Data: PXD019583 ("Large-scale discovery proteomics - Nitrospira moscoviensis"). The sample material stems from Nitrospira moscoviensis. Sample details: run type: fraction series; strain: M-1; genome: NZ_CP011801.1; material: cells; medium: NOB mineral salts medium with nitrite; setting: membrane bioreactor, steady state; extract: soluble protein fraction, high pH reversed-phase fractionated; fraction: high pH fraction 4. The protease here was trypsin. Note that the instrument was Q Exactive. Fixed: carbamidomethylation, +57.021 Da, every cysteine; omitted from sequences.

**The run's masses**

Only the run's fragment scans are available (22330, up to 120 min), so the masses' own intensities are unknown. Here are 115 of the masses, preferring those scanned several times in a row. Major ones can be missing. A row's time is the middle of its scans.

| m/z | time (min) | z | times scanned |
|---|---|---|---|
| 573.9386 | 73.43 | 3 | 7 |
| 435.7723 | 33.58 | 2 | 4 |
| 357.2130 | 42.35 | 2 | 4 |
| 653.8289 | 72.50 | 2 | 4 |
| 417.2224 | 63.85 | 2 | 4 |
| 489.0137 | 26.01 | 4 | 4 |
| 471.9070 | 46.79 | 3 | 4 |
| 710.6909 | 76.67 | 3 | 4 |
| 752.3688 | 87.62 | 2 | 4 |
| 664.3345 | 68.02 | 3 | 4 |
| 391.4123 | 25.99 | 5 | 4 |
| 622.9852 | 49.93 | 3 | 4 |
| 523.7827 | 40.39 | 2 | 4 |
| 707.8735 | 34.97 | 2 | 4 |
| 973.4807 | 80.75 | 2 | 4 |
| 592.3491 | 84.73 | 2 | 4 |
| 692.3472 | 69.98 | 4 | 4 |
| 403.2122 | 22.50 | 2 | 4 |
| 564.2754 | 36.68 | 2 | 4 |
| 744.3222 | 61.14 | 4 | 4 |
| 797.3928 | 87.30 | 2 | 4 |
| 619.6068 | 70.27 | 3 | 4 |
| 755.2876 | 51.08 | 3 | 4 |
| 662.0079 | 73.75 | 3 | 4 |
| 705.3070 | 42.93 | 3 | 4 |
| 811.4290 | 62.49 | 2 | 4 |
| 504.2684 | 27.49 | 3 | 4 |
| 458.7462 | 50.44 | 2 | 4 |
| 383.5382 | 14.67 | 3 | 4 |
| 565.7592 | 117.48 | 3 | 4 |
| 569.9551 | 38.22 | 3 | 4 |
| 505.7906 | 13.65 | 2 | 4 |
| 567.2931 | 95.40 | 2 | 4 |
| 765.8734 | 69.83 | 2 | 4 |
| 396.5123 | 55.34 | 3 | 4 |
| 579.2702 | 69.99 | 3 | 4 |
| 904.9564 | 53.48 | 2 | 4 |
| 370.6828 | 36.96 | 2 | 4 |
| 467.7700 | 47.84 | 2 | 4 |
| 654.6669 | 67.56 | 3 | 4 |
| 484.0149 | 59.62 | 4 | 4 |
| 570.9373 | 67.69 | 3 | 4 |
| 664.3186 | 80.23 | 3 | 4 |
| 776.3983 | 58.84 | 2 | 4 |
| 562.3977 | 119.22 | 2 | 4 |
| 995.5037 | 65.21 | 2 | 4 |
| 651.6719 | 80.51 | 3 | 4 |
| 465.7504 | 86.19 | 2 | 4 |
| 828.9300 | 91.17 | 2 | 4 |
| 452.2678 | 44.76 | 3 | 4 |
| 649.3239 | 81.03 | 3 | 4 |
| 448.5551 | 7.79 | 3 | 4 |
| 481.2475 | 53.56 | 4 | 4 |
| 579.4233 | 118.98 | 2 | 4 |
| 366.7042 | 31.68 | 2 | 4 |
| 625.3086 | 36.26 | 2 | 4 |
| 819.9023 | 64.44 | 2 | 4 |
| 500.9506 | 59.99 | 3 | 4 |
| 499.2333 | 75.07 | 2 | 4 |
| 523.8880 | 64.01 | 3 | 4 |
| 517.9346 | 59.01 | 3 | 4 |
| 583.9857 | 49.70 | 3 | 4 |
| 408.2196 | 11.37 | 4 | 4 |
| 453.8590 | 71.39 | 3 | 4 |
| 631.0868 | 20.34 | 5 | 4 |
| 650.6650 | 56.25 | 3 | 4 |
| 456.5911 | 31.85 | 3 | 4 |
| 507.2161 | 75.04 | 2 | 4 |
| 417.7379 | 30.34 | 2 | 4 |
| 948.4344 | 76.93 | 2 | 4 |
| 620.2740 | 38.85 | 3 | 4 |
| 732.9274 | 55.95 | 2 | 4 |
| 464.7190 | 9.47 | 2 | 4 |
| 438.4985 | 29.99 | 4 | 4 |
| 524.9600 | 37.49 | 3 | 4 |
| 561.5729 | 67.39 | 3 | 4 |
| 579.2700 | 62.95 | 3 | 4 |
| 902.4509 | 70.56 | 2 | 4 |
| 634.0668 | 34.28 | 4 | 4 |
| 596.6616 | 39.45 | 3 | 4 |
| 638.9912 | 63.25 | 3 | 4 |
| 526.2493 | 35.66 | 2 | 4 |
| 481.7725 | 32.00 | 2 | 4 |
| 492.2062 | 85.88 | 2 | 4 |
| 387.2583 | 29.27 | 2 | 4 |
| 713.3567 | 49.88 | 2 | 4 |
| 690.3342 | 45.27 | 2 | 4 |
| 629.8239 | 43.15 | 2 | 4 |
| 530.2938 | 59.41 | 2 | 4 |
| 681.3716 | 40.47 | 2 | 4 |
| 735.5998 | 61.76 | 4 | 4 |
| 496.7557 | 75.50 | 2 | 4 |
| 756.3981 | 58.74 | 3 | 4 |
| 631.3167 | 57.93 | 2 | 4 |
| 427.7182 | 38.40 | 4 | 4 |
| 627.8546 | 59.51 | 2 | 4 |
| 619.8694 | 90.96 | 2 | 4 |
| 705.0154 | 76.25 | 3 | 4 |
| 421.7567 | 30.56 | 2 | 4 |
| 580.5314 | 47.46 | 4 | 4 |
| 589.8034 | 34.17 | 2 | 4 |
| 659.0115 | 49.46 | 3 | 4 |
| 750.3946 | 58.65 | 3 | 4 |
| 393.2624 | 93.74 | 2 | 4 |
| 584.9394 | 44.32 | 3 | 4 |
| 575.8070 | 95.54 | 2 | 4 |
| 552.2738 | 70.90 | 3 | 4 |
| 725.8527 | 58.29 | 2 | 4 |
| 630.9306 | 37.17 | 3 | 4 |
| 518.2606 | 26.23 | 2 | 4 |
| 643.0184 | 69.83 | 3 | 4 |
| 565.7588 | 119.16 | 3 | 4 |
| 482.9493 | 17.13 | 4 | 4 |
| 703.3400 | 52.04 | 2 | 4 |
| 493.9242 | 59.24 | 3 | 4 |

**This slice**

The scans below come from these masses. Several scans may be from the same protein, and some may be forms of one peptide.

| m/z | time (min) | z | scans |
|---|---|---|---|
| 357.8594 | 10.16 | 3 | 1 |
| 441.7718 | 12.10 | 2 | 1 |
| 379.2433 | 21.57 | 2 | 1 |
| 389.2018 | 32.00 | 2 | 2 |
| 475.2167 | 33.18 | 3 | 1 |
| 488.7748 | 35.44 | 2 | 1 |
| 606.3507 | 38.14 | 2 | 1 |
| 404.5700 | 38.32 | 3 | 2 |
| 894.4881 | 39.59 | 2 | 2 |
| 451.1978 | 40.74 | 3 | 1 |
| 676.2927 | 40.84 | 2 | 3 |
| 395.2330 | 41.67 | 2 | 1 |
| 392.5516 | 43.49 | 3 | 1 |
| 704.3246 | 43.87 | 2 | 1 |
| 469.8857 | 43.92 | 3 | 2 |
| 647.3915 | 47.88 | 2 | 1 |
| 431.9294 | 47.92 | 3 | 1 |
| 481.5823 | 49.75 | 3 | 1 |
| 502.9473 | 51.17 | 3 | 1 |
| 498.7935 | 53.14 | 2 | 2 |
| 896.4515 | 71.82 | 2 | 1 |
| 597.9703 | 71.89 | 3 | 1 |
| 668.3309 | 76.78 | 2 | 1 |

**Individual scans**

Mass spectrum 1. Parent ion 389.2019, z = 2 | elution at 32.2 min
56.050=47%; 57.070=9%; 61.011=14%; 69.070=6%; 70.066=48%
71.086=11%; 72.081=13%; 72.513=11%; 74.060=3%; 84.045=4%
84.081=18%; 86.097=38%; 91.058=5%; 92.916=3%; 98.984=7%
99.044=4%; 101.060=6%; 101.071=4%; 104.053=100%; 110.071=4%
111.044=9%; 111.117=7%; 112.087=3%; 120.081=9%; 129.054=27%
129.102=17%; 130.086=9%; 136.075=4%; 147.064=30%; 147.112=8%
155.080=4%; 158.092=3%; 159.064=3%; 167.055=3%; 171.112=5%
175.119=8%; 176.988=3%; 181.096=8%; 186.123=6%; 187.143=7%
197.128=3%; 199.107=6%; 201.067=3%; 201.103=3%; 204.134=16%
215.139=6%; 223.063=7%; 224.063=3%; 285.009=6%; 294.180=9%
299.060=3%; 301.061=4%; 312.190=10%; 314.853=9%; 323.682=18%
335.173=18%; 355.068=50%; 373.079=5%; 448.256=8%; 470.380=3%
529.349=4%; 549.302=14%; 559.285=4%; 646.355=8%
ID: MPTLMGK
Confidence in the match: 0.99
Runners-up: none found
Protein: NmrA-like family domain-containing protein 1 (NMRAL, A0A0K2GHQ7)
Interpreted peaks:
ion	m/z
immonium M	104.05
immonium P	70.07
immonium L/I	86.10
y_6++	323.68
immonium K-NH3	84.08
y_3	335.17
y_1-H2O	129.10
y_2	204.13
y_5	549.30
internal PTL	312.19
y_1-NH3	130.09
internal PTL-H2O	294.18
y_1	147.11
y_4	448.26
y_6	646.36
y_2-H2O	186.12
immonium T	74.06
a_2	201.10

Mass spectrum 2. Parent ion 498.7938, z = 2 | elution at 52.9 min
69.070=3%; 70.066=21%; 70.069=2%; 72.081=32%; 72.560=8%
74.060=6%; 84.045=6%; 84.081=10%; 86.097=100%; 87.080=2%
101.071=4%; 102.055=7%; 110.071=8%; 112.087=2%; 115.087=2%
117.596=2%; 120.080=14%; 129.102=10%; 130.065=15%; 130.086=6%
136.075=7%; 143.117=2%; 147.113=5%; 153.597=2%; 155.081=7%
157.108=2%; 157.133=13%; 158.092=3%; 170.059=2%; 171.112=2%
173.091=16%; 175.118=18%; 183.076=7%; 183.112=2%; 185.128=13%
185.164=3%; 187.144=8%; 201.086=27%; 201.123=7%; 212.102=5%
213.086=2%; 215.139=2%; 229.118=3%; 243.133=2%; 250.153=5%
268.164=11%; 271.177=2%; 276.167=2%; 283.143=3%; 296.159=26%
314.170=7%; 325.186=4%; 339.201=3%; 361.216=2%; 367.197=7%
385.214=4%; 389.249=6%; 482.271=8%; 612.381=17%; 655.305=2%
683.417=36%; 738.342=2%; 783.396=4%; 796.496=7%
ID: EAIALPNIR
Confidence in the match: 0.99
Runners-up: none found
Protein: Phosphoenolpyruvate mutase (pepM, A0A0K2G853)
Interpreted peaks:
ion	m/z
immonium L/I	86.10
y_6	683.42
b_2	201.09
b_3-H2O	296.16
immonium P	70.07
y_1	175.12
y_5	612.38
a_2	173.09
internal AI	185.13
internal AI-CO	157.13
y_4-NH3	482.27
b_2-H2O	183.08
a_1	102.06
b_4-H2O	367.20
y_7	796.50
b_3	314.17
immonium E-H2O	84.05
internal PN	212.10
y_4++	250.15
internal LPN	325.19
y_1-NH3	158.09
immonium R-NH3	112.09
y_1-H2O	157.11
y_2-NH3	271.18

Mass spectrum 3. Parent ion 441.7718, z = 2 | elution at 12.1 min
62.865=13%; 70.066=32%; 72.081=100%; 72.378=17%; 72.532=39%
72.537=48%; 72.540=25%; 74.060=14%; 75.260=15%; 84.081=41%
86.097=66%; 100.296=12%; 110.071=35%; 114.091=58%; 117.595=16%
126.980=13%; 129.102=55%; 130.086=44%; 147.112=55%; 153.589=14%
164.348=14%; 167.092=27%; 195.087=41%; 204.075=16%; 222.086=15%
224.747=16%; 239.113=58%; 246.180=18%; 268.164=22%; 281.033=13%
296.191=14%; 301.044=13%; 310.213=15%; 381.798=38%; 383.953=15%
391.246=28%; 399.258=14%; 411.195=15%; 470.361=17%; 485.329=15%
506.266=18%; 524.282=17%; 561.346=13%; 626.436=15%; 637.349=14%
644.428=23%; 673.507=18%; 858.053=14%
ID: THATLLVK
Confidence in the match: 0.99
Runners-up: none found
Protein: Putative Membrane-fusion protein of multidrug efflux transporter (NITMOv2_1476, A0A0K2GAD8)
Interpreted peaks:
ion	m/z
immonium V	72.08
immonium L/I	86.10
b_2	239.11
y_1	147.11
y_1-H2O	129.10
y_1-NH3	130.09
immonium K-NH3	84.08
immonium H	110.07
y_7++	391.25
y_6	644.43
y_2	246.18
b_5-H2O	506.27
b_5	524.28
b_4	411.20
internal ATLL	399.26
a_1	74.06

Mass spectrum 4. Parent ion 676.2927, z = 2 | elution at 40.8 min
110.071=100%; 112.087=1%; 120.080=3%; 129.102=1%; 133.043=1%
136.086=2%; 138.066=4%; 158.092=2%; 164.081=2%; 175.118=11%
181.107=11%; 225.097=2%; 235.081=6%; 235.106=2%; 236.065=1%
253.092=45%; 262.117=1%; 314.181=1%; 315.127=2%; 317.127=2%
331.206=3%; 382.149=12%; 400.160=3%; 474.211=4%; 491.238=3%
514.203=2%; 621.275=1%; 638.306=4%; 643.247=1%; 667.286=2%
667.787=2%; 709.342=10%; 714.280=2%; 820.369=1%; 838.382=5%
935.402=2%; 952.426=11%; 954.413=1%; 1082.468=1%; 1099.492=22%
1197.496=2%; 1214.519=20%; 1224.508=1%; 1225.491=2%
ID: HDFNEAFCGVR
Confidence in the match: 0.99
Runners-up: none found
Protein: NmrA-like family domain-containing protein 1 (NMRAL, A0A0K2GHQ7)
Interpreted peaks:
ion	m/z
immonium H	110.07
b_2	253.09
y_9	1099.49
y_10	1214.52
b_3-H2O	382.15
y_8	952.43
y_1	175.12
y_6	709.34
b_2-H2O	235.08
y_7	838.38
y_5	638.31
y_4-NH3	474.21
y_4	491.24
b_3	400.16
immonium F	120.08
y_3	331.21
prec-H2O++ isotope	667.79
a_2	225.10
y_1-NH3	158.09
y_8-NH3	935.40
b_4	514.20
y_10-NH3	1197.50
b_6	714.28
internal NEA	315.13
prec-H2O++	667.29
internal CGV	317.13
y_9-NH3	1082.47
y_3-NH3	314.18
b_5	643.25
y_7-H2O	820.37
immonium R-NH3	112.09
immonium C(cam)	133.04
y_5-NH3	621.28
internal FN	262.12

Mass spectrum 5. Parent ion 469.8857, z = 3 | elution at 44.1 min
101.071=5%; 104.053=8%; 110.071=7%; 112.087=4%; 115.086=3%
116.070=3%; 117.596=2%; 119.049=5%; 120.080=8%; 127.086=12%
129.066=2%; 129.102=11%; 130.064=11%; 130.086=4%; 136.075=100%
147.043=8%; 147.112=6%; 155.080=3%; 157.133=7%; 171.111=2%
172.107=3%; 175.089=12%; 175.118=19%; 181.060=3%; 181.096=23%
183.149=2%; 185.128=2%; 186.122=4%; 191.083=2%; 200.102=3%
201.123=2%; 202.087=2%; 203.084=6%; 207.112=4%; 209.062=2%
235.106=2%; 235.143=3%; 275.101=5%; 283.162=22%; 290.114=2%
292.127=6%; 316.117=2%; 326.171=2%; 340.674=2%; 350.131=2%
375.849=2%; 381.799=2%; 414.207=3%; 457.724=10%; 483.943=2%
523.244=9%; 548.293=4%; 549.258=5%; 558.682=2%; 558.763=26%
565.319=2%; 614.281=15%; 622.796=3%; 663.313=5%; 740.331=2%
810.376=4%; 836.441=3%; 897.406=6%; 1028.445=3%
ID: YQAMSFDAYRR
Confidence in the match: 0.99
Runners-up: none found
Protein: NmrA-like family domain-containing protein 1 (NMRAL, A0A0K2GHQ7)
Interpreted peaks:
ion	m/z
immonium Y	136.08
y_9++	558.76
y_4++	283.16
y_1	175.12
y_10-NH3++	614.28
internal AM-CO	175.09
y_7++	457.72
y_8++	523.24
immonium F	120.08
immonium M	104.05
b_2	292.13
internal AM	203.08
y_5-NH3	663.31
b_2-NH3	275.10
immonium Q	101.07
immonium R-NH3	112.09
internal SF-CO	207.11
y_4-NH3	548.29
y_10++	622.80
y_6++	414.21
internal QA	200.10
internal QA-CO	172.11
internal SF	235.11
y_4	565.32
internal AMS	290.11
y_5++	340.67
internal SFD	350.13

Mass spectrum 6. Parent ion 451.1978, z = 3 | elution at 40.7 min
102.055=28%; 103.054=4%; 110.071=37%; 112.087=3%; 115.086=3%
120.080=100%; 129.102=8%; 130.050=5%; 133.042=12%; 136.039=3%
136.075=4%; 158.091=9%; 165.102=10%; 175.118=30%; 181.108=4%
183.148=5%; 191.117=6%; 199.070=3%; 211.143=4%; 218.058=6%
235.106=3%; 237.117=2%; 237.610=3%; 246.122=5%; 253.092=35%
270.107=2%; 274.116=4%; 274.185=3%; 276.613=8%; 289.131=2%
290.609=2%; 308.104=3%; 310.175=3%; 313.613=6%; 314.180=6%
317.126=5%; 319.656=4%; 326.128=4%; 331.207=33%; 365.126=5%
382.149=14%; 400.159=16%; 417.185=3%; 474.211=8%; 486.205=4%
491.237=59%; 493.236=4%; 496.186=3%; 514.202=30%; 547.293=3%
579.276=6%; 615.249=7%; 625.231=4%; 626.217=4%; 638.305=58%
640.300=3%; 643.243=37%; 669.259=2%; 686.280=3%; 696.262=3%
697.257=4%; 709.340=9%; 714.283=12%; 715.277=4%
Same neutral mass as scan 4, at another charge and at about the same time. The peaks in common include that scan's b_4, b_5, b_6, y_1, y_3, y_4, y_5 and y_6.
ID: HDFNEAFCGVR
Confidence in the match: 0.99
Runners-up: none found
Protein: NmrA-like family domain-containing protein 1 (NMRAL, A0A0K2GHQ7)
Interpreted peaks:
ion	m/z
immonium F	120.08
y_4	491.24
y_5	638.31
immonium H	110.07
b_5	643.24
b_2	253.09
y_3	331.21
b_4	514.20
y_1	175.12
immonium E	102.06
b_3	400.16
b_3-H2O	382.15
b_6	714.28
immonium C(cam)	133.04
y_6	709.34
y_1-NH3	158.09
y_4-NH3	474.21
a_5	615.25
b_5-NH3++	313.61
internal CG	218.06
y_3-NH3	314.18
internal CGV	317.13
internal FCG	365.13
y_4++	246.12
b_6-NH3	697.26
b_5-NH3	626.22
y_5++	319.66
a_4	486.21
b_5-H2O	625.23
y_2	274.19
internal FC	308.10
immonium R-NH3	112.09
y_4-NH3++	237.61

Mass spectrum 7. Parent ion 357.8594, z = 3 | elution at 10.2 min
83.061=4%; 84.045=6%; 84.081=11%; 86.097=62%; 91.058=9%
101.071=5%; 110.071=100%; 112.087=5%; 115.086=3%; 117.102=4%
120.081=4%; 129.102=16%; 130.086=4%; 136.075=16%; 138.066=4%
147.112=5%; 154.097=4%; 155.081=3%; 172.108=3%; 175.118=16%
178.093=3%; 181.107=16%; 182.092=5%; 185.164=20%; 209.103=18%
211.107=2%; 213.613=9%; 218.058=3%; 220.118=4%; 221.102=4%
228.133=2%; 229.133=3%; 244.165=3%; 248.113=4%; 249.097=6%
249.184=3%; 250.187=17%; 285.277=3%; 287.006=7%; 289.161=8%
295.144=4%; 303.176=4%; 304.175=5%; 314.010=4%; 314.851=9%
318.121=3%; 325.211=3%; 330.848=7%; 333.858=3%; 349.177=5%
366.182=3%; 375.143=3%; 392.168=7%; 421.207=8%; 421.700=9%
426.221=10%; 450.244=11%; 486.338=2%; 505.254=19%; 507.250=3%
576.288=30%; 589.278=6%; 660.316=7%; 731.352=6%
ID: LVQAAYHNR
Confidence in the match: 0.99
Runners-up: none found
Protein: N-acetyltransferase domain-containing protein (NITMOv2_1961, A0A0K2GBQ2)
Interpreted peaks:
ion	m/z
immonium H	110.07
immonium L/I	86.10
a_2	185.16
immonium Y	136.08
y_1	175.12
y_3	426.22
y_3++	213.61
y_7-NH3++	421.70
y_2	289.16
y_5	660.32
y_6	731.35
y_4	589.28
immonium Q-NH3	84.05
immonium R-NH3	112.09
immonium Q	101.07
y_4++	295.14
y_6++	366.18
internal VQ	228.13

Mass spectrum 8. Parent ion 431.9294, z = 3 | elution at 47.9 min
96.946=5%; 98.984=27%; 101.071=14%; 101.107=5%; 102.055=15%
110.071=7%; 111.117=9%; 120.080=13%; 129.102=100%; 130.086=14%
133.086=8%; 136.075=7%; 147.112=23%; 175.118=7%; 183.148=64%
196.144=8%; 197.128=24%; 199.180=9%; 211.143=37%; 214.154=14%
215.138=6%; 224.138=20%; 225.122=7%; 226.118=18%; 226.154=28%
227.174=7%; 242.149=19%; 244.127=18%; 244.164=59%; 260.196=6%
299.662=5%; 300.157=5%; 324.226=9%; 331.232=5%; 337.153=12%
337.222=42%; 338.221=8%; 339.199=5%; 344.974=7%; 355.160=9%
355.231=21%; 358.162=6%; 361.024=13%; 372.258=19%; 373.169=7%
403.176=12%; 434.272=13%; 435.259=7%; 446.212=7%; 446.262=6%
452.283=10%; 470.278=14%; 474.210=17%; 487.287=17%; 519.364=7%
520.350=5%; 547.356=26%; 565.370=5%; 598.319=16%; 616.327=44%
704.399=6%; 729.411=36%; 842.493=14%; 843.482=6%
ID: QLLPLIEDKPK
Confidence in the match: 0.99
Runners-up: none found
Protein: Phosphoenolpyruvate mutase (pepM, A0A0K2G853)
Interpreted peaks:
ion	m/z
y_1-H2O	129.10
internal LP-CO	183.15
y_2	244.16
y_5	616.33
b_3-H2O	337.22
internal LP	211.14
y_6	729.41
y_2-H2O	226.15
b_5-H2O	547.36
y_1	147.11
b_3	355.23
b_2-H2O	224.14
y_3	372.26
b_2	242.15
internal DK	244.13
y_4	487.29
y_5-H2O	598.32
immonium E	102.06
a_1	101.07
y_1-NH3	130.09
y_8++	470.28
a_2	214.15
y_7	842.49
b_4-H2O	434.27
b_4	452.28
internal LLP	324.23
internal LL-CO	199.18
internal EDK-H2O	355.16
b_4-NH3	435.26
b_2-NH3	225.12
internal EDK	373.17
internal LL	227.17
internal IED	358.16
y_5-H2O++	299.66
immonium K	101.11
b_5	565.37
y_5-NH3++	300.16
Probable second peptide in the scan: MRDAIGSLDALK (3+, m/z 430.57): y_2 260.20, y_3 331.23, b_3 403.18, y_4 446.26, b_4 474.21

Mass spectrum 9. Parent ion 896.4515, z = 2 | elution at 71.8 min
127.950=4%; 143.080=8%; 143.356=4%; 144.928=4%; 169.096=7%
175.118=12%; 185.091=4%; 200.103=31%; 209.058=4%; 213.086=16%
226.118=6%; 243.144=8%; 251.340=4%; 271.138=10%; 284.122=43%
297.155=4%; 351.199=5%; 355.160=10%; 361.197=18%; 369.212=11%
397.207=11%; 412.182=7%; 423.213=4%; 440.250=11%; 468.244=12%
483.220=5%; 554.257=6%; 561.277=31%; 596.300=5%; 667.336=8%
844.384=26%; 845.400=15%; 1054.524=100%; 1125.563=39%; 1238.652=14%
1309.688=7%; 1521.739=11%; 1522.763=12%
ID: AAGAPDALAPIPADAEWR
Confidence in the match: 0.99
Runners-up: none found
Protein: Transcription-repair-coupling factor (mfd, A0A0K2GJ73)
Interpreted peaks:
ion	m/z
y_9	1054.52
internal APD	284.12
y_10	1125.56
y_4	561.28
b_3	200.10
y_7	844.38
y_2	361.20
internal PD	213.09
y_11	1238.65
y_1	175.12
internal PDALA	468.24
internal PDAL	397.21
internal APDA	355.16
b_4	271.14
b_8	667.34
a_4	243.14
b_2	143.08
y_12	1309.69
internal AP	169.10
b_7	554.26
internal GAP	226.12
b_6	483.22
internal AGAP	297.16
internal PD-CO	185.09

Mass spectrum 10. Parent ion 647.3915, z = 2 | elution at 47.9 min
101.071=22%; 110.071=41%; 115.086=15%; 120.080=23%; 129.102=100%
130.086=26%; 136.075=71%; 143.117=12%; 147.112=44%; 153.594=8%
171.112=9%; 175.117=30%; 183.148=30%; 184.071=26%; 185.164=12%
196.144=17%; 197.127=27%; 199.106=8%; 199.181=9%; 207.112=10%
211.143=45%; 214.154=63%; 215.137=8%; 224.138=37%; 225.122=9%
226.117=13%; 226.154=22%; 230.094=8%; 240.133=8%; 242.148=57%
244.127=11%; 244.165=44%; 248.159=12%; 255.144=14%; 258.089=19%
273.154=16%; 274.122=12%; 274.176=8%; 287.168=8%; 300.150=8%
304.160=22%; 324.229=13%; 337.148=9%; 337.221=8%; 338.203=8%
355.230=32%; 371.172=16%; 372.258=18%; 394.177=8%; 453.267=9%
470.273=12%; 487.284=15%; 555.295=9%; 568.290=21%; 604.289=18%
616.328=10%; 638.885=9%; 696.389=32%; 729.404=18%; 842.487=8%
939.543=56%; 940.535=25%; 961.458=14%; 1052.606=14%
Same neutral mass as scan 8, at another charge and at about the same time. Shared peaks include that scan's y_1, y_2, y_3, y_4, y_5, y_6, y_7 and y_8++.
ID: QLLPLIEDKPK
Confidence in the match: 0.99
Runners-up: none found
Protein: Phosphoenolpyruvate mutase (pepM, A0A0K2G853)
Interpreted peaks:
ion	m/z
y_1-H2O	129.10
a_2	214.15
b_2	242.15
y_8	939.54
y_2	244.17
y_1	147.11
b_2-H2O	224.14
internal PLIEDK	696.39
b_3	355.23
y_1-NH3	130.09
y_2-H2O	226.15
a_1	101.07
internal PLIED	568.29
y_6	729.40
y_3	372.26
y_4	487.28
y_8++	470.27
y_5	616.33
internal PLIE	453.27
prec-NH3++	638.89
b_2-NH3	225.12
y_7	842.49
b_3-H2O	337.22
b_3-NH3	338.20
y_5-NH3++	300.15

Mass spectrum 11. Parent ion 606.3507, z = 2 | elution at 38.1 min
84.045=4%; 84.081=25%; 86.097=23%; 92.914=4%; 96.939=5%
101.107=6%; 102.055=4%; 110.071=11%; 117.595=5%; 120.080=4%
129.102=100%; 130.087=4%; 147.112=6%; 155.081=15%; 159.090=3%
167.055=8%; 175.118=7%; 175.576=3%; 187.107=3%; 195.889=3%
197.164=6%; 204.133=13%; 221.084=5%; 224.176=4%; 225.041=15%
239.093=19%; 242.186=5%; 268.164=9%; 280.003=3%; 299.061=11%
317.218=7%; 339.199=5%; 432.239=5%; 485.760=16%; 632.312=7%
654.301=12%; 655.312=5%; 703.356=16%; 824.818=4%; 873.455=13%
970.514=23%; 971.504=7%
ID: KLPGIAAEDIGK
Confidence in the match: 0.99
Runners-up: none found
Protein: NmrA-like family domain-containing protein 1 (NMRAL, A0A0K2GHQ7)
Interpreted peaks:
ion	m/z
y_1-H2O	129.10
immonium K-NH3	84.08
immonium L/I	86.10
y_10	970.51
y_10++	485.76
y_7	703.36
y_2	204.13
y_9	873.46
internal LPG	268.16
y_3	317.22
y_6	632.31
a_1	101.11
y_1	147.11
internal PGIA	339.20
b_2	242.19
y_4	432.24
y_1-NH3	130.09
immonium E-H2O	84.05
immonium E	102.06
b_2-H2O	224.18
y_2-NH3	187.11

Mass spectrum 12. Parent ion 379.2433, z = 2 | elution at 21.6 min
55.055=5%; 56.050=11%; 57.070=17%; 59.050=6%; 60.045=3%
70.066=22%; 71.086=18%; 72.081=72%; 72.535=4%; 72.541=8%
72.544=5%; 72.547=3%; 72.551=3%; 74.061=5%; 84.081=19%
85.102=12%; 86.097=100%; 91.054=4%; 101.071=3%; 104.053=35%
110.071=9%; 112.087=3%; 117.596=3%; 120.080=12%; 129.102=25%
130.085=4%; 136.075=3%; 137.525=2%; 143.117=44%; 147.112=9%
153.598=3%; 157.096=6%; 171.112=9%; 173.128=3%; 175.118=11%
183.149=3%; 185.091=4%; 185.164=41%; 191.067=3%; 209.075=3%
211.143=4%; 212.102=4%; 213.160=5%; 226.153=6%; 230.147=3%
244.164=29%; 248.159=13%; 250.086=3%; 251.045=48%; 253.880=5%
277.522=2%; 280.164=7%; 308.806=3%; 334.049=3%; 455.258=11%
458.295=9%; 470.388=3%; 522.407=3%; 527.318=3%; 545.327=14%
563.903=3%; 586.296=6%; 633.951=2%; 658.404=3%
ID: VISPLTK
Confidence in the match: 0.99
Runners-up: none found
Protein: Phosphatidylethanolamine N-methyltransferase (pmtA, A0A0K2G7A6)
Interpreted peaks:
ion	m/z
immonium L/I	86.10
immonium V	72.08
a_2	185.16
y_1-H2O	129.10
immonium P	70.07
immonium K-NH3	84.08
y_5	545.33
y_2	248.16
y_1	147.11
y_4	458.30
b_2	213.16
immonium T	74.06
y_1-NH3	130.09
y_6	658.40
y_5-H2O	527.32
y_2-H2O	230.15
immonium S	60.05

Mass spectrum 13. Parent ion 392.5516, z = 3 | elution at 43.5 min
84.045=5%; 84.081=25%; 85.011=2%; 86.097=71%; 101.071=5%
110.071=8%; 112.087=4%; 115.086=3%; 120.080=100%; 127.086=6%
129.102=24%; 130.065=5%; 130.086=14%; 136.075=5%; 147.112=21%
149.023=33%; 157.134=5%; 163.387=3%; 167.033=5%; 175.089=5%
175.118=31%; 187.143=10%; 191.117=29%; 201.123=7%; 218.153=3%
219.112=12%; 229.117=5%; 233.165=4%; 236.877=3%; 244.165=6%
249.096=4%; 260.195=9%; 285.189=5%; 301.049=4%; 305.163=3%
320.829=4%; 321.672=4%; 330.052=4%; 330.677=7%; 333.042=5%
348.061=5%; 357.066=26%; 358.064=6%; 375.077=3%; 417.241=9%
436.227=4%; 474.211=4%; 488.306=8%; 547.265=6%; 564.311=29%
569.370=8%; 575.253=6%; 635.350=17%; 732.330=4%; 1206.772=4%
ID: AMRDTLDIIK
Confidence in the match: 0.99
Runners-up: none found
Protein: Phosphoenolpyruvate mutase (pepM, A0A0K2G853)
Interpreted peaks:
ion	m/z
immonium L/I	86.10
immonium K-NH3	84.08
y_1-H2O	129.10
y_1	147.11
y_1-NH3	130.09
y_3++	187.14
y_2	260.20
y_4	488.31
b_5	575.25
a_5	547.27
a_2	175.09
immonium R-NH3	112.09
b_4	474.21

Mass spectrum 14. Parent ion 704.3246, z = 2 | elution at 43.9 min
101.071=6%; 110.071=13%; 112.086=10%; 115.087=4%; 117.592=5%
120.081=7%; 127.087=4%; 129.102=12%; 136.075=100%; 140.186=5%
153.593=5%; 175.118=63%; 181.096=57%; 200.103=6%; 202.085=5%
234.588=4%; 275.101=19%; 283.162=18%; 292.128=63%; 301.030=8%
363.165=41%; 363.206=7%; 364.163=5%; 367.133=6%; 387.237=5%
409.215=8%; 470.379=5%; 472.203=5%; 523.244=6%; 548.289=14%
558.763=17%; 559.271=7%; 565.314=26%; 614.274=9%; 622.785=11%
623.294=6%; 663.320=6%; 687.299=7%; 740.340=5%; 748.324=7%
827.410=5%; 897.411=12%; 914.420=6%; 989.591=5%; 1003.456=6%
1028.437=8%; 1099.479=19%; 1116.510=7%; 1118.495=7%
Same neutral mass as scan 5, in a different charge state and at about the same time. Recurring here: that scan's b_2, y_1, y_4, y_8++, y_9++ and y_10++.
ID: YQAMSFDAYRR
Confidence in the match: 0.99
Runners-up: none found
Protein: NmrA-like family domain-containing protein 1 (NMRAL, A0A0K2GHQ7)
Interpreted peaks:
ion	m/z
immonium Y	136.08
b_2	292.13
y_1	175.12
b_3	363.17
y_4	565.31
y_9-NH3	1099.48
b_2-NH3	275.10
y_9++	558.76
y_4-NH3	548.29
y_7-NH3	897.41
y_10++	622.79
immonium R-NH3	112.09
y_10-NH3++	614.27
y_8-NH3	1028.44
immonium F	120.08
y_9	1116.51
y_5-NH3	663.32
internal QA	200.10
y_8++	523.24
immonium Q	101.07
y_6	827.41

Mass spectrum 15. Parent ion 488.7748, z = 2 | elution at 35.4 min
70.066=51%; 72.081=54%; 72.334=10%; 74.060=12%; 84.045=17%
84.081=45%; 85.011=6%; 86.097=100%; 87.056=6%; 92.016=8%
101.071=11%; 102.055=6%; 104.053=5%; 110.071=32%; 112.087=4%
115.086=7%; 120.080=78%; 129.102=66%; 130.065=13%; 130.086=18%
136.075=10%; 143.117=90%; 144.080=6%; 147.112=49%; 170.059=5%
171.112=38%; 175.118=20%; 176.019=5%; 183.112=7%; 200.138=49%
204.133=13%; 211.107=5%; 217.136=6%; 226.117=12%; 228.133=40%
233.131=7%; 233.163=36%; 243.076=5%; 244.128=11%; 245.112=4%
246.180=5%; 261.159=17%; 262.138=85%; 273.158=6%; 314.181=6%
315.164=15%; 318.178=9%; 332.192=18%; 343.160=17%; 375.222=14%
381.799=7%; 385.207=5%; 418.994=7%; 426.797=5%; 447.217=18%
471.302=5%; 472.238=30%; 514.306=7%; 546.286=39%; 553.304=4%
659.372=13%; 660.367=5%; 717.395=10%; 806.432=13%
ID: AVFIVDQGK
Confidence in the match: 0.99
Runners-up: none found
Protein: Putative Membrane-fusion protein of multidrug efflux transporter (NITMOv2_1476, A0A0K2GAD8)
Interpreted peaks:
ion	m/z
immonium L/I	86.10
a_2	143.12
immonium F	120.08
y_1-H2O	129.10
immonium V	72.08
y_1	147.11
immonium K-NH3	84.08
y_5	546.29
b_2	171.11
internal FI-CO	233.16
y_3	332.19
y_4	447.22
y_1-NH3	130.09
immonium Q-NH3	84.05
internal VDQ	343.16
internal FI	261.16
y_3-NH3	315.16
y_2	204.13
y_7	806.43
y_6	659.37
immonium Q	101.07
b_3	318.18
y_3-H2O	314.18

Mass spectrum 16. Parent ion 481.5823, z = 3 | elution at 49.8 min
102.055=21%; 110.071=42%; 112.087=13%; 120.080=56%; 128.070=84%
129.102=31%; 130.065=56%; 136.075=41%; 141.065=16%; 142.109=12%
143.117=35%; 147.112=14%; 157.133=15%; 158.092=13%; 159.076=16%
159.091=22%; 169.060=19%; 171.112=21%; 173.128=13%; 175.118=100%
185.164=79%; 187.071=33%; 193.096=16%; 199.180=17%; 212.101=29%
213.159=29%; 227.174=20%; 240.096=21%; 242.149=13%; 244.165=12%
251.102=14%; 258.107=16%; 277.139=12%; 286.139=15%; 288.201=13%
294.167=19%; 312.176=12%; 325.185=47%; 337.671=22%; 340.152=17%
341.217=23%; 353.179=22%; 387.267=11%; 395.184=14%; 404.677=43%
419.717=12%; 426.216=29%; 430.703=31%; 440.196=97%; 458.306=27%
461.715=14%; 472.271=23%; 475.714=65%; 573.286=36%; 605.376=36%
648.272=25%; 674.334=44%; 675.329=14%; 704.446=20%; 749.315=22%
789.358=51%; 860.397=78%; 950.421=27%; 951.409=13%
ID: EGALLVADTFNHR
Confidence in the match: 0.99
Runners-up: none found
Protein: Teneurin NHL domain-containing protein (NITMOv2_0861, A0A0K2G8J4)
Interpreted peaks:
ion	m/z
y_1	175.12
y_7	860.40
immonium F	120.08
y_6	789.36
y_5	674.33
immonium H	110.07
y_4	573.29
b_2	187.07
y_7++	430.70
y_3	426.22
b_4-H2O	353.18
y_5++	337.67
a_1	102.06
b_3-H2O	240.10
b_2-H2O	169.06
y_2-H2O	294.17
b_3	258.11
a_2	159.08
internal VAD	286.14
y_6++	395.18
internal GAL	242.15
immonium R-NH3	112.09
y_1-NH3	158.09
y_2	312.18

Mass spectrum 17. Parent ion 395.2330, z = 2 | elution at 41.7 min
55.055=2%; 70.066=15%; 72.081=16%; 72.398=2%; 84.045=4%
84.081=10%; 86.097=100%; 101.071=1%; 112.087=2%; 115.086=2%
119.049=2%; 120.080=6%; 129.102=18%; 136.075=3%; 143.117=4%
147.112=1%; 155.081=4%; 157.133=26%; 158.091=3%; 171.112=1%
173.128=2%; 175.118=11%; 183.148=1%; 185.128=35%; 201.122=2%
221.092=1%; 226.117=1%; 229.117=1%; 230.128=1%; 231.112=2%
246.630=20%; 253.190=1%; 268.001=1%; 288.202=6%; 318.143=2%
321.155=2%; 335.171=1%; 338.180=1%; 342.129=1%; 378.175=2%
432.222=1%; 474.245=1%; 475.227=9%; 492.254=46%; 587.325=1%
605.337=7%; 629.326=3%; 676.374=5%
ID: LALPGYR
Confidence in the match: 0.99
Runners-up: none found
Protein: N-acetyltransferase domain-containing protein (NITMOv2_1961, A0A0K2GBQ2)
Interpreted peaks:
ion	m/z
immonium L/I	86.10
y_4	492.25
b_2	185.13
a_2	157.13
y_4++	246.63
immonium P	70.07
y_1	175.12
y_4-NH3	475.23
y_5	605.34
y_6	676.37
internal PG	155.08
immonium Y	136.08
y_1-NH3	158.09
internal PGY	318.14
immonium R-NH3	112.09
y_3-NH3	378.18
y_2-NH3	321.16
y_4-H2O	474.25
internal GY	221.09
y_2	338.18

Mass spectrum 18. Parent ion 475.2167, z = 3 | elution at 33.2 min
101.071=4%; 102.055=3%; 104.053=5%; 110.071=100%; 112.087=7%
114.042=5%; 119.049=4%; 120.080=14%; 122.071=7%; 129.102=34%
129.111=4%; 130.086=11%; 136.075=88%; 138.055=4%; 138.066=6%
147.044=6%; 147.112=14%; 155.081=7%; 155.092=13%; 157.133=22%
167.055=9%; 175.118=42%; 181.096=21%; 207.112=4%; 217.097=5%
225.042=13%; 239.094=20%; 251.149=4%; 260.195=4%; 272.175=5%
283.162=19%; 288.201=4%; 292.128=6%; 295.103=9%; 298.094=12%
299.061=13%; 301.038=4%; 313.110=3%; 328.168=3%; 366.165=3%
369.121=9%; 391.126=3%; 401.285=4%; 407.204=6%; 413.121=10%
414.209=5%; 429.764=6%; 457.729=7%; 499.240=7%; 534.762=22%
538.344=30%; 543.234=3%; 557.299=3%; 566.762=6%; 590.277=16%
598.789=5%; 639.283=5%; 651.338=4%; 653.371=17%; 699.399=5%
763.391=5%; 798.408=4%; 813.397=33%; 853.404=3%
Against scan 5, the neutral mass is about 15.99 Da heavier. Recurring here: that scan's b_2, y_1, y_4++, y_6++ and y_7++. Shifted by that mass, divided by the ion's charge: scan 5's y_9++ to 566.76.
ID: YQAM[+15.9949]SFDAYRR
Confidence in the match: 0.98
Runners-up: none found
Protein: NmrA-like family domain-containing protein 1 (NMRAL, A0A0K2GHQ7)
Interpreted peaks:
ion	m/z
immonium Y	136.08
y_1	175.12
y_9-CH4SO++	534.76
y_4++	283.16
immonium F	120.08
y_7++	457.73
immonium R-NH3	112.09
y_9++	566.76
b_2	292.13
immonium M	104.05
y_6++	414.21
immonium Q	101.07

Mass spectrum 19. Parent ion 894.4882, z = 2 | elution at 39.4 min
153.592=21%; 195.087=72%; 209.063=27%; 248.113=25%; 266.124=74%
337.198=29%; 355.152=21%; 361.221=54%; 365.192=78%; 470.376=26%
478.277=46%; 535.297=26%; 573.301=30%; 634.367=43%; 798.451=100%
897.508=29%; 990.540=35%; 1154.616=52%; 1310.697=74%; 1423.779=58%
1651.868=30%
ID: HGAVLGVQEVPKPDVSR
Confidence in the match: 0.99
Runners-up: none found
Protein: UTP--glucose-1-phosphate uridylyltransferase (galU, A0A0K2GG59)
Interpreted peaks:
ion	m/z
y_7	798.45
b_4	365.19
b_3	266.12
y_12	1310.70
b_2	195.09
y_13	1423.78
y_3	361.22
y_10	1154.62
b_5	478.28
b_7	634.37
b_10	990.54
y_5	573.30
a_4	337.20
y_8	897.51
b_6	535.30
b_3-H2O	248.11

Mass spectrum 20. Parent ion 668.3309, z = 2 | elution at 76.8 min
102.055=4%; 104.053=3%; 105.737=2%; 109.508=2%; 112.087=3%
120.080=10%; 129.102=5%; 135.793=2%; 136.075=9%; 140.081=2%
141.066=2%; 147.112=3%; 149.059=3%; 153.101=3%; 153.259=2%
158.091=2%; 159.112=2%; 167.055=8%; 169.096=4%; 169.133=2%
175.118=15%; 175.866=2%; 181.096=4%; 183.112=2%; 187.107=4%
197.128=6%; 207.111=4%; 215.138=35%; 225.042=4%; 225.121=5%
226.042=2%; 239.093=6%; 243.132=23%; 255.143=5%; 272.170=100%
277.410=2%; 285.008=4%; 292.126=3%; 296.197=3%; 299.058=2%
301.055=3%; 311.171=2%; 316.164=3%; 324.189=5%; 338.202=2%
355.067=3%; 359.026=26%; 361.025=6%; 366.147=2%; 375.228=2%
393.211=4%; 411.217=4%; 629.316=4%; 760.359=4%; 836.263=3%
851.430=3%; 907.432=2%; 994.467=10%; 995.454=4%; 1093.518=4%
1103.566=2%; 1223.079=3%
ID: ELVSFMLEDPR
Confidence in the match: 0.99
Runners-up: none found
Protein: Phosphate-specific transport system accessory protein PhoU (phoU, A0A0K2GJG8)
Interpreted peaks:
ion	m/z
y_2	272.17
a_2	215.14
b_2	243.13
y_1	175.12
immonium F	120.08
y_8	994.47
b_3-H2O	324.19
y_2-NH3	255.14
b_2-H2O	225.12
y_5	629.32
y_6	760.36
internal VS	187.11
a_1	102.06
y_9	1093.52
internal VS-H2O	169.10
b_4-H2O	411.22
immonium M	104.05
immonium R-NH3	112.09
y_7	907.43
internal VS-CO	159.11
y_1-NH3	158.09
internal SFM	366.15

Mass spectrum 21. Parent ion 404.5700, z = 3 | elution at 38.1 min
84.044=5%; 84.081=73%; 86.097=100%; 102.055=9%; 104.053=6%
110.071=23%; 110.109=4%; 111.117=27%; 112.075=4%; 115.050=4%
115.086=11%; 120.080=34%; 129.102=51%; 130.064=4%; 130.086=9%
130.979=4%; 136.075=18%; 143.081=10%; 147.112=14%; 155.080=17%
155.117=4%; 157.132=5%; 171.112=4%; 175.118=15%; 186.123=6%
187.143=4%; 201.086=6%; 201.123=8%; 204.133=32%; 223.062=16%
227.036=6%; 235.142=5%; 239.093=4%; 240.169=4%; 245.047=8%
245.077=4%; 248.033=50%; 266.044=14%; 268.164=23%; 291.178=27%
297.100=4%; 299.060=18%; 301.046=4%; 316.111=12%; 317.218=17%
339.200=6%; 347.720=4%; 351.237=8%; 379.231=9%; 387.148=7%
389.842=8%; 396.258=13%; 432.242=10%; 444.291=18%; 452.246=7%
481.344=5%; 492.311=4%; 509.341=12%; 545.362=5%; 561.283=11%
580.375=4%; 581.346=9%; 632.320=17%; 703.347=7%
Same neutral mass as scan 11, in a different charge state and at about the same time. Recurring here: scan 11's y_1, y_2, y_3, y_4 and y_6.
ID: KLPGIAAEDIGK
Confidence in the match: 0.99
Runners-up: none found
Protein: NmrA-like family domain-containing protein 1 (NMRAL, A0A0K2GHQ7)
Interpreted peaks:
ion	m/z
immonium L/I	86.10
immonium K-NH3	84.08
y_1-H2O	129.10
y_2	204.13
internal LPG	268.16
y_3	317.22
y_6	632.32
y_1	147.11
b_4	396.26
internal AED	316.11
b_5	509.34
y_5	561.28
y_4	432.24
immonium E	102.06
y_1-NH3	130.09
b_4-NH3	379.23
internal AAED	387.15
y_2-H2O	186.12
internal PGIA	339.20
a_5	481.34
immonium E-H2O	84.04
b_6	580.38
b_5-NH3	492.31

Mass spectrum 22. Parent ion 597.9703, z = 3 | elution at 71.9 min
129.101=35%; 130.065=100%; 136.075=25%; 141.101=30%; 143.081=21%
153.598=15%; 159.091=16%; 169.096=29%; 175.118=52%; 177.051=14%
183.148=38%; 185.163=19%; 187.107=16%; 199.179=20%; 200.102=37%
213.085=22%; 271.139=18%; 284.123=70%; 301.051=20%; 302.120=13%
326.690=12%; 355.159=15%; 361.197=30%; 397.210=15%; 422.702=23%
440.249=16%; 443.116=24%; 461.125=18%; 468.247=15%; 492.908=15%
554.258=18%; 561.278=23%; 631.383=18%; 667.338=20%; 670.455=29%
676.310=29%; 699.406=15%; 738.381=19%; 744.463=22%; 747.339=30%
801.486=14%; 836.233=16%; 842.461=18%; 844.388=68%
The same neutral mass as scan 9, in a different charge state and at about the same time. The peaks in common include that scan's b_3, b_4, b_7, b_8, y_1, y_2, y_4 and y_7.
ID: AAGAPDALAPIPADAEWR
Confidence in the match: 0.99
Runners-up: none found
Protein: Transcription-repair-coupling factor (mfd, A0A0K2GJ73)
Interpreted peaks:
ion	m/z
internal APD	284.12
y_7	844.39
y_1	175.12
b_3	200.10
y_2	361.20
y_6	747.34
y_5	676.31
y_7++	422.70
y_4	561.28
b_2	143.08
b_8	667.34
b_9	738.38
b_4	271.14
b_7	554.26
immonium W	159.09
internal APDA	355.16

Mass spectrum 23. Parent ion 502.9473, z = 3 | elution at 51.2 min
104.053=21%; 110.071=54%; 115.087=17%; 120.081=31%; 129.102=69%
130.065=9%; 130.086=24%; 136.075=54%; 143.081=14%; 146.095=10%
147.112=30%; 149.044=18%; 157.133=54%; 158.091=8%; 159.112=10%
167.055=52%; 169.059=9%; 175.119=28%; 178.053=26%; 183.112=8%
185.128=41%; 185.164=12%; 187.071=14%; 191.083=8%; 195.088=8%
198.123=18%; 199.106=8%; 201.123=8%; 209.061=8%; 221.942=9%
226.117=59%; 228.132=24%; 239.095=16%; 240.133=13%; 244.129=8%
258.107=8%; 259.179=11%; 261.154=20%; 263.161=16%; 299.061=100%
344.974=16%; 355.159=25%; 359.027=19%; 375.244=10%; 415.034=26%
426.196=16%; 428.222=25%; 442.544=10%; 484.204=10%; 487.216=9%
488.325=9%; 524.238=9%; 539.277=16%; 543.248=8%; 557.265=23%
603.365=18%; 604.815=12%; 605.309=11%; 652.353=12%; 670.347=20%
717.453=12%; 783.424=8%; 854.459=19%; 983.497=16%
ID: LAIPQEAIIESGHK at M+1
Confidence in the match: 0.99
Runners-up: none found
Protein: Chemiosmotic efflux system B protein B (cebB, A0A0K2GBU7)
Interpreted peaks:
ion	m/z
y_1-H2O	129.10
immonium H	110.07
a_2	157.13
b_2	185.13
y_1	147.11
y_4	428.22
internal PQE	355.16
y_1-NH3	130.09
y_5	557.27
y_6	670.35
y_8	854.46
internal PQEAI	539.28
y_9	983.50
internal PQEA	426.20
b_6	652.35
y_11++	604.82
y_7	783.42

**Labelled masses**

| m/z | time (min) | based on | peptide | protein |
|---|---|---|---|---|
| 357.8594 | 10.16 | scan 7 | LVQAAYHNR | N-acetyltransferase domain-containing protein (A0A0K2GBQ2) |
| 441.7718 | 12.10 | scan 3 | THATLLVK | Putative Membrane-fusion protein of multidrug efflux transporter (A0A0K2GAD8) |
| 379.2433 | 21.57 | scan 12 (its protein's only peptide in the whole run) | VISPLTK | pmtA (rests on one peptide) |
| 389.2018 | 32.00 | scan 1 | MPTLMGK | NMRAL |
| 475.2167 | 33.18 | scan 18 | YQAM[+15.9949]SFDAYRR | NMRAL |
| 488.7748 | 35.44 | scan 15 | AVFIVDQGK | Putative Membrane-fusion protein of multidrug efflux transporter (A0A0K2GAD8) |
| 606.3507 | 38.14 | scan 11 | KLPGIAAEDIGK | NMRAL |
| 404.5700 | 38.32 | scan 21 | KLPGIAAEDIGK | NMRAL |
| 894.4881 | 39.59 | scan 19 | HGAVLGVQEVPKPDVSR | galU |
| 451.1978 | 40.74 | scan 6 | HDFNEAFCGVR | NMRAL |
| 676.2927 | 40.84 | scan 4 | HDFNEAFCGVR | NMRAL |
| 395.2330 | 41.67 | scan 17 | LALPGYR | N-acetyltransferase domain-containing protein (A0A0K2GBQ2) |
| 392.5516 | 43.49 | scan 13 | AMRDTLDIIK | pepM |
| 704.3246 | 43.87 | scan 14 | YQAMSFDAYRR | NMRAL |
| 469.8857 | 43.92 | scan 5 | YQAMSFDAYRR | NMRAL |
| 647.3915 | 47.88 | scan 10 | QLLPLIEDKPK | pepM |
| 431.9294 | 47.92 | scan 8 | QLLPLIEDKPK | pepM |
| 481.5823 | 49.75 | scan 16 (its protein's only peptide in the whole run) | EGALLVADTFNHR | Teneurin NHL domain-containing protein (A0A0K2G8J4) (rests on one peptide) |
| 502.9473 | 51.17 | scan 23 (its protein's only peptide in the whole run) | LAIPQEAIIESGHK at M+1 | cebB (rests on one peptide) |
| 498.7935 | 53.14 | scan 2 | EAIALPNIR | pepM |
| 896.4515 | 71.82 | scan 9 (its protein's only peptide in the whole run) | AAGAPDALAPIPADAEWR | mfd (rests on one peptide) |
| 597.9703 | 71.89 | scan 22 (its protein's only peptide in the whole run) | AAGAPDALAPIPADAEWR | mfd (rests on one peptide) |
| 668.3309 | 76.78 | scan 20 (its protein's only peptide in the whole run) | ELVSFMLEDPR | phoU (rests on one peptide) |

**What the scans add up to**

- Scans 1, 4, 5, 6, 11, 14, 18 and 21: 4 peptides of NmrA-like family domain-containing protein 1 (NMRAL, A0A0K2GHQ7). These scans cover residues 130-136, 196-207, 250-260 and 277-287 of its 316 residues.
- Scans 2, 8, 10 and 13: 3 peptides of Phosphoenolpyruvate mutase (pepM, A0A0K2G853). These scans cover residues 245-254, 308-318 and 353-361 of its 559 residues.
- Scans 3 and 15: 2 peptides of Putative Membrane-fusion protein of multidrug efflux transporter (NITMOv2_1476, A0A0K2GAD8). These scans cover residues 241-248 and 320-328 of its 412 residues.
- Scans 7 and 17: 2 peptides of N-acetyltransferase domain-containing protein (NITMOv2_1961, A0A0K2GBQ2). These scans cover residues 118-126 and 152-158 of its 285 residues.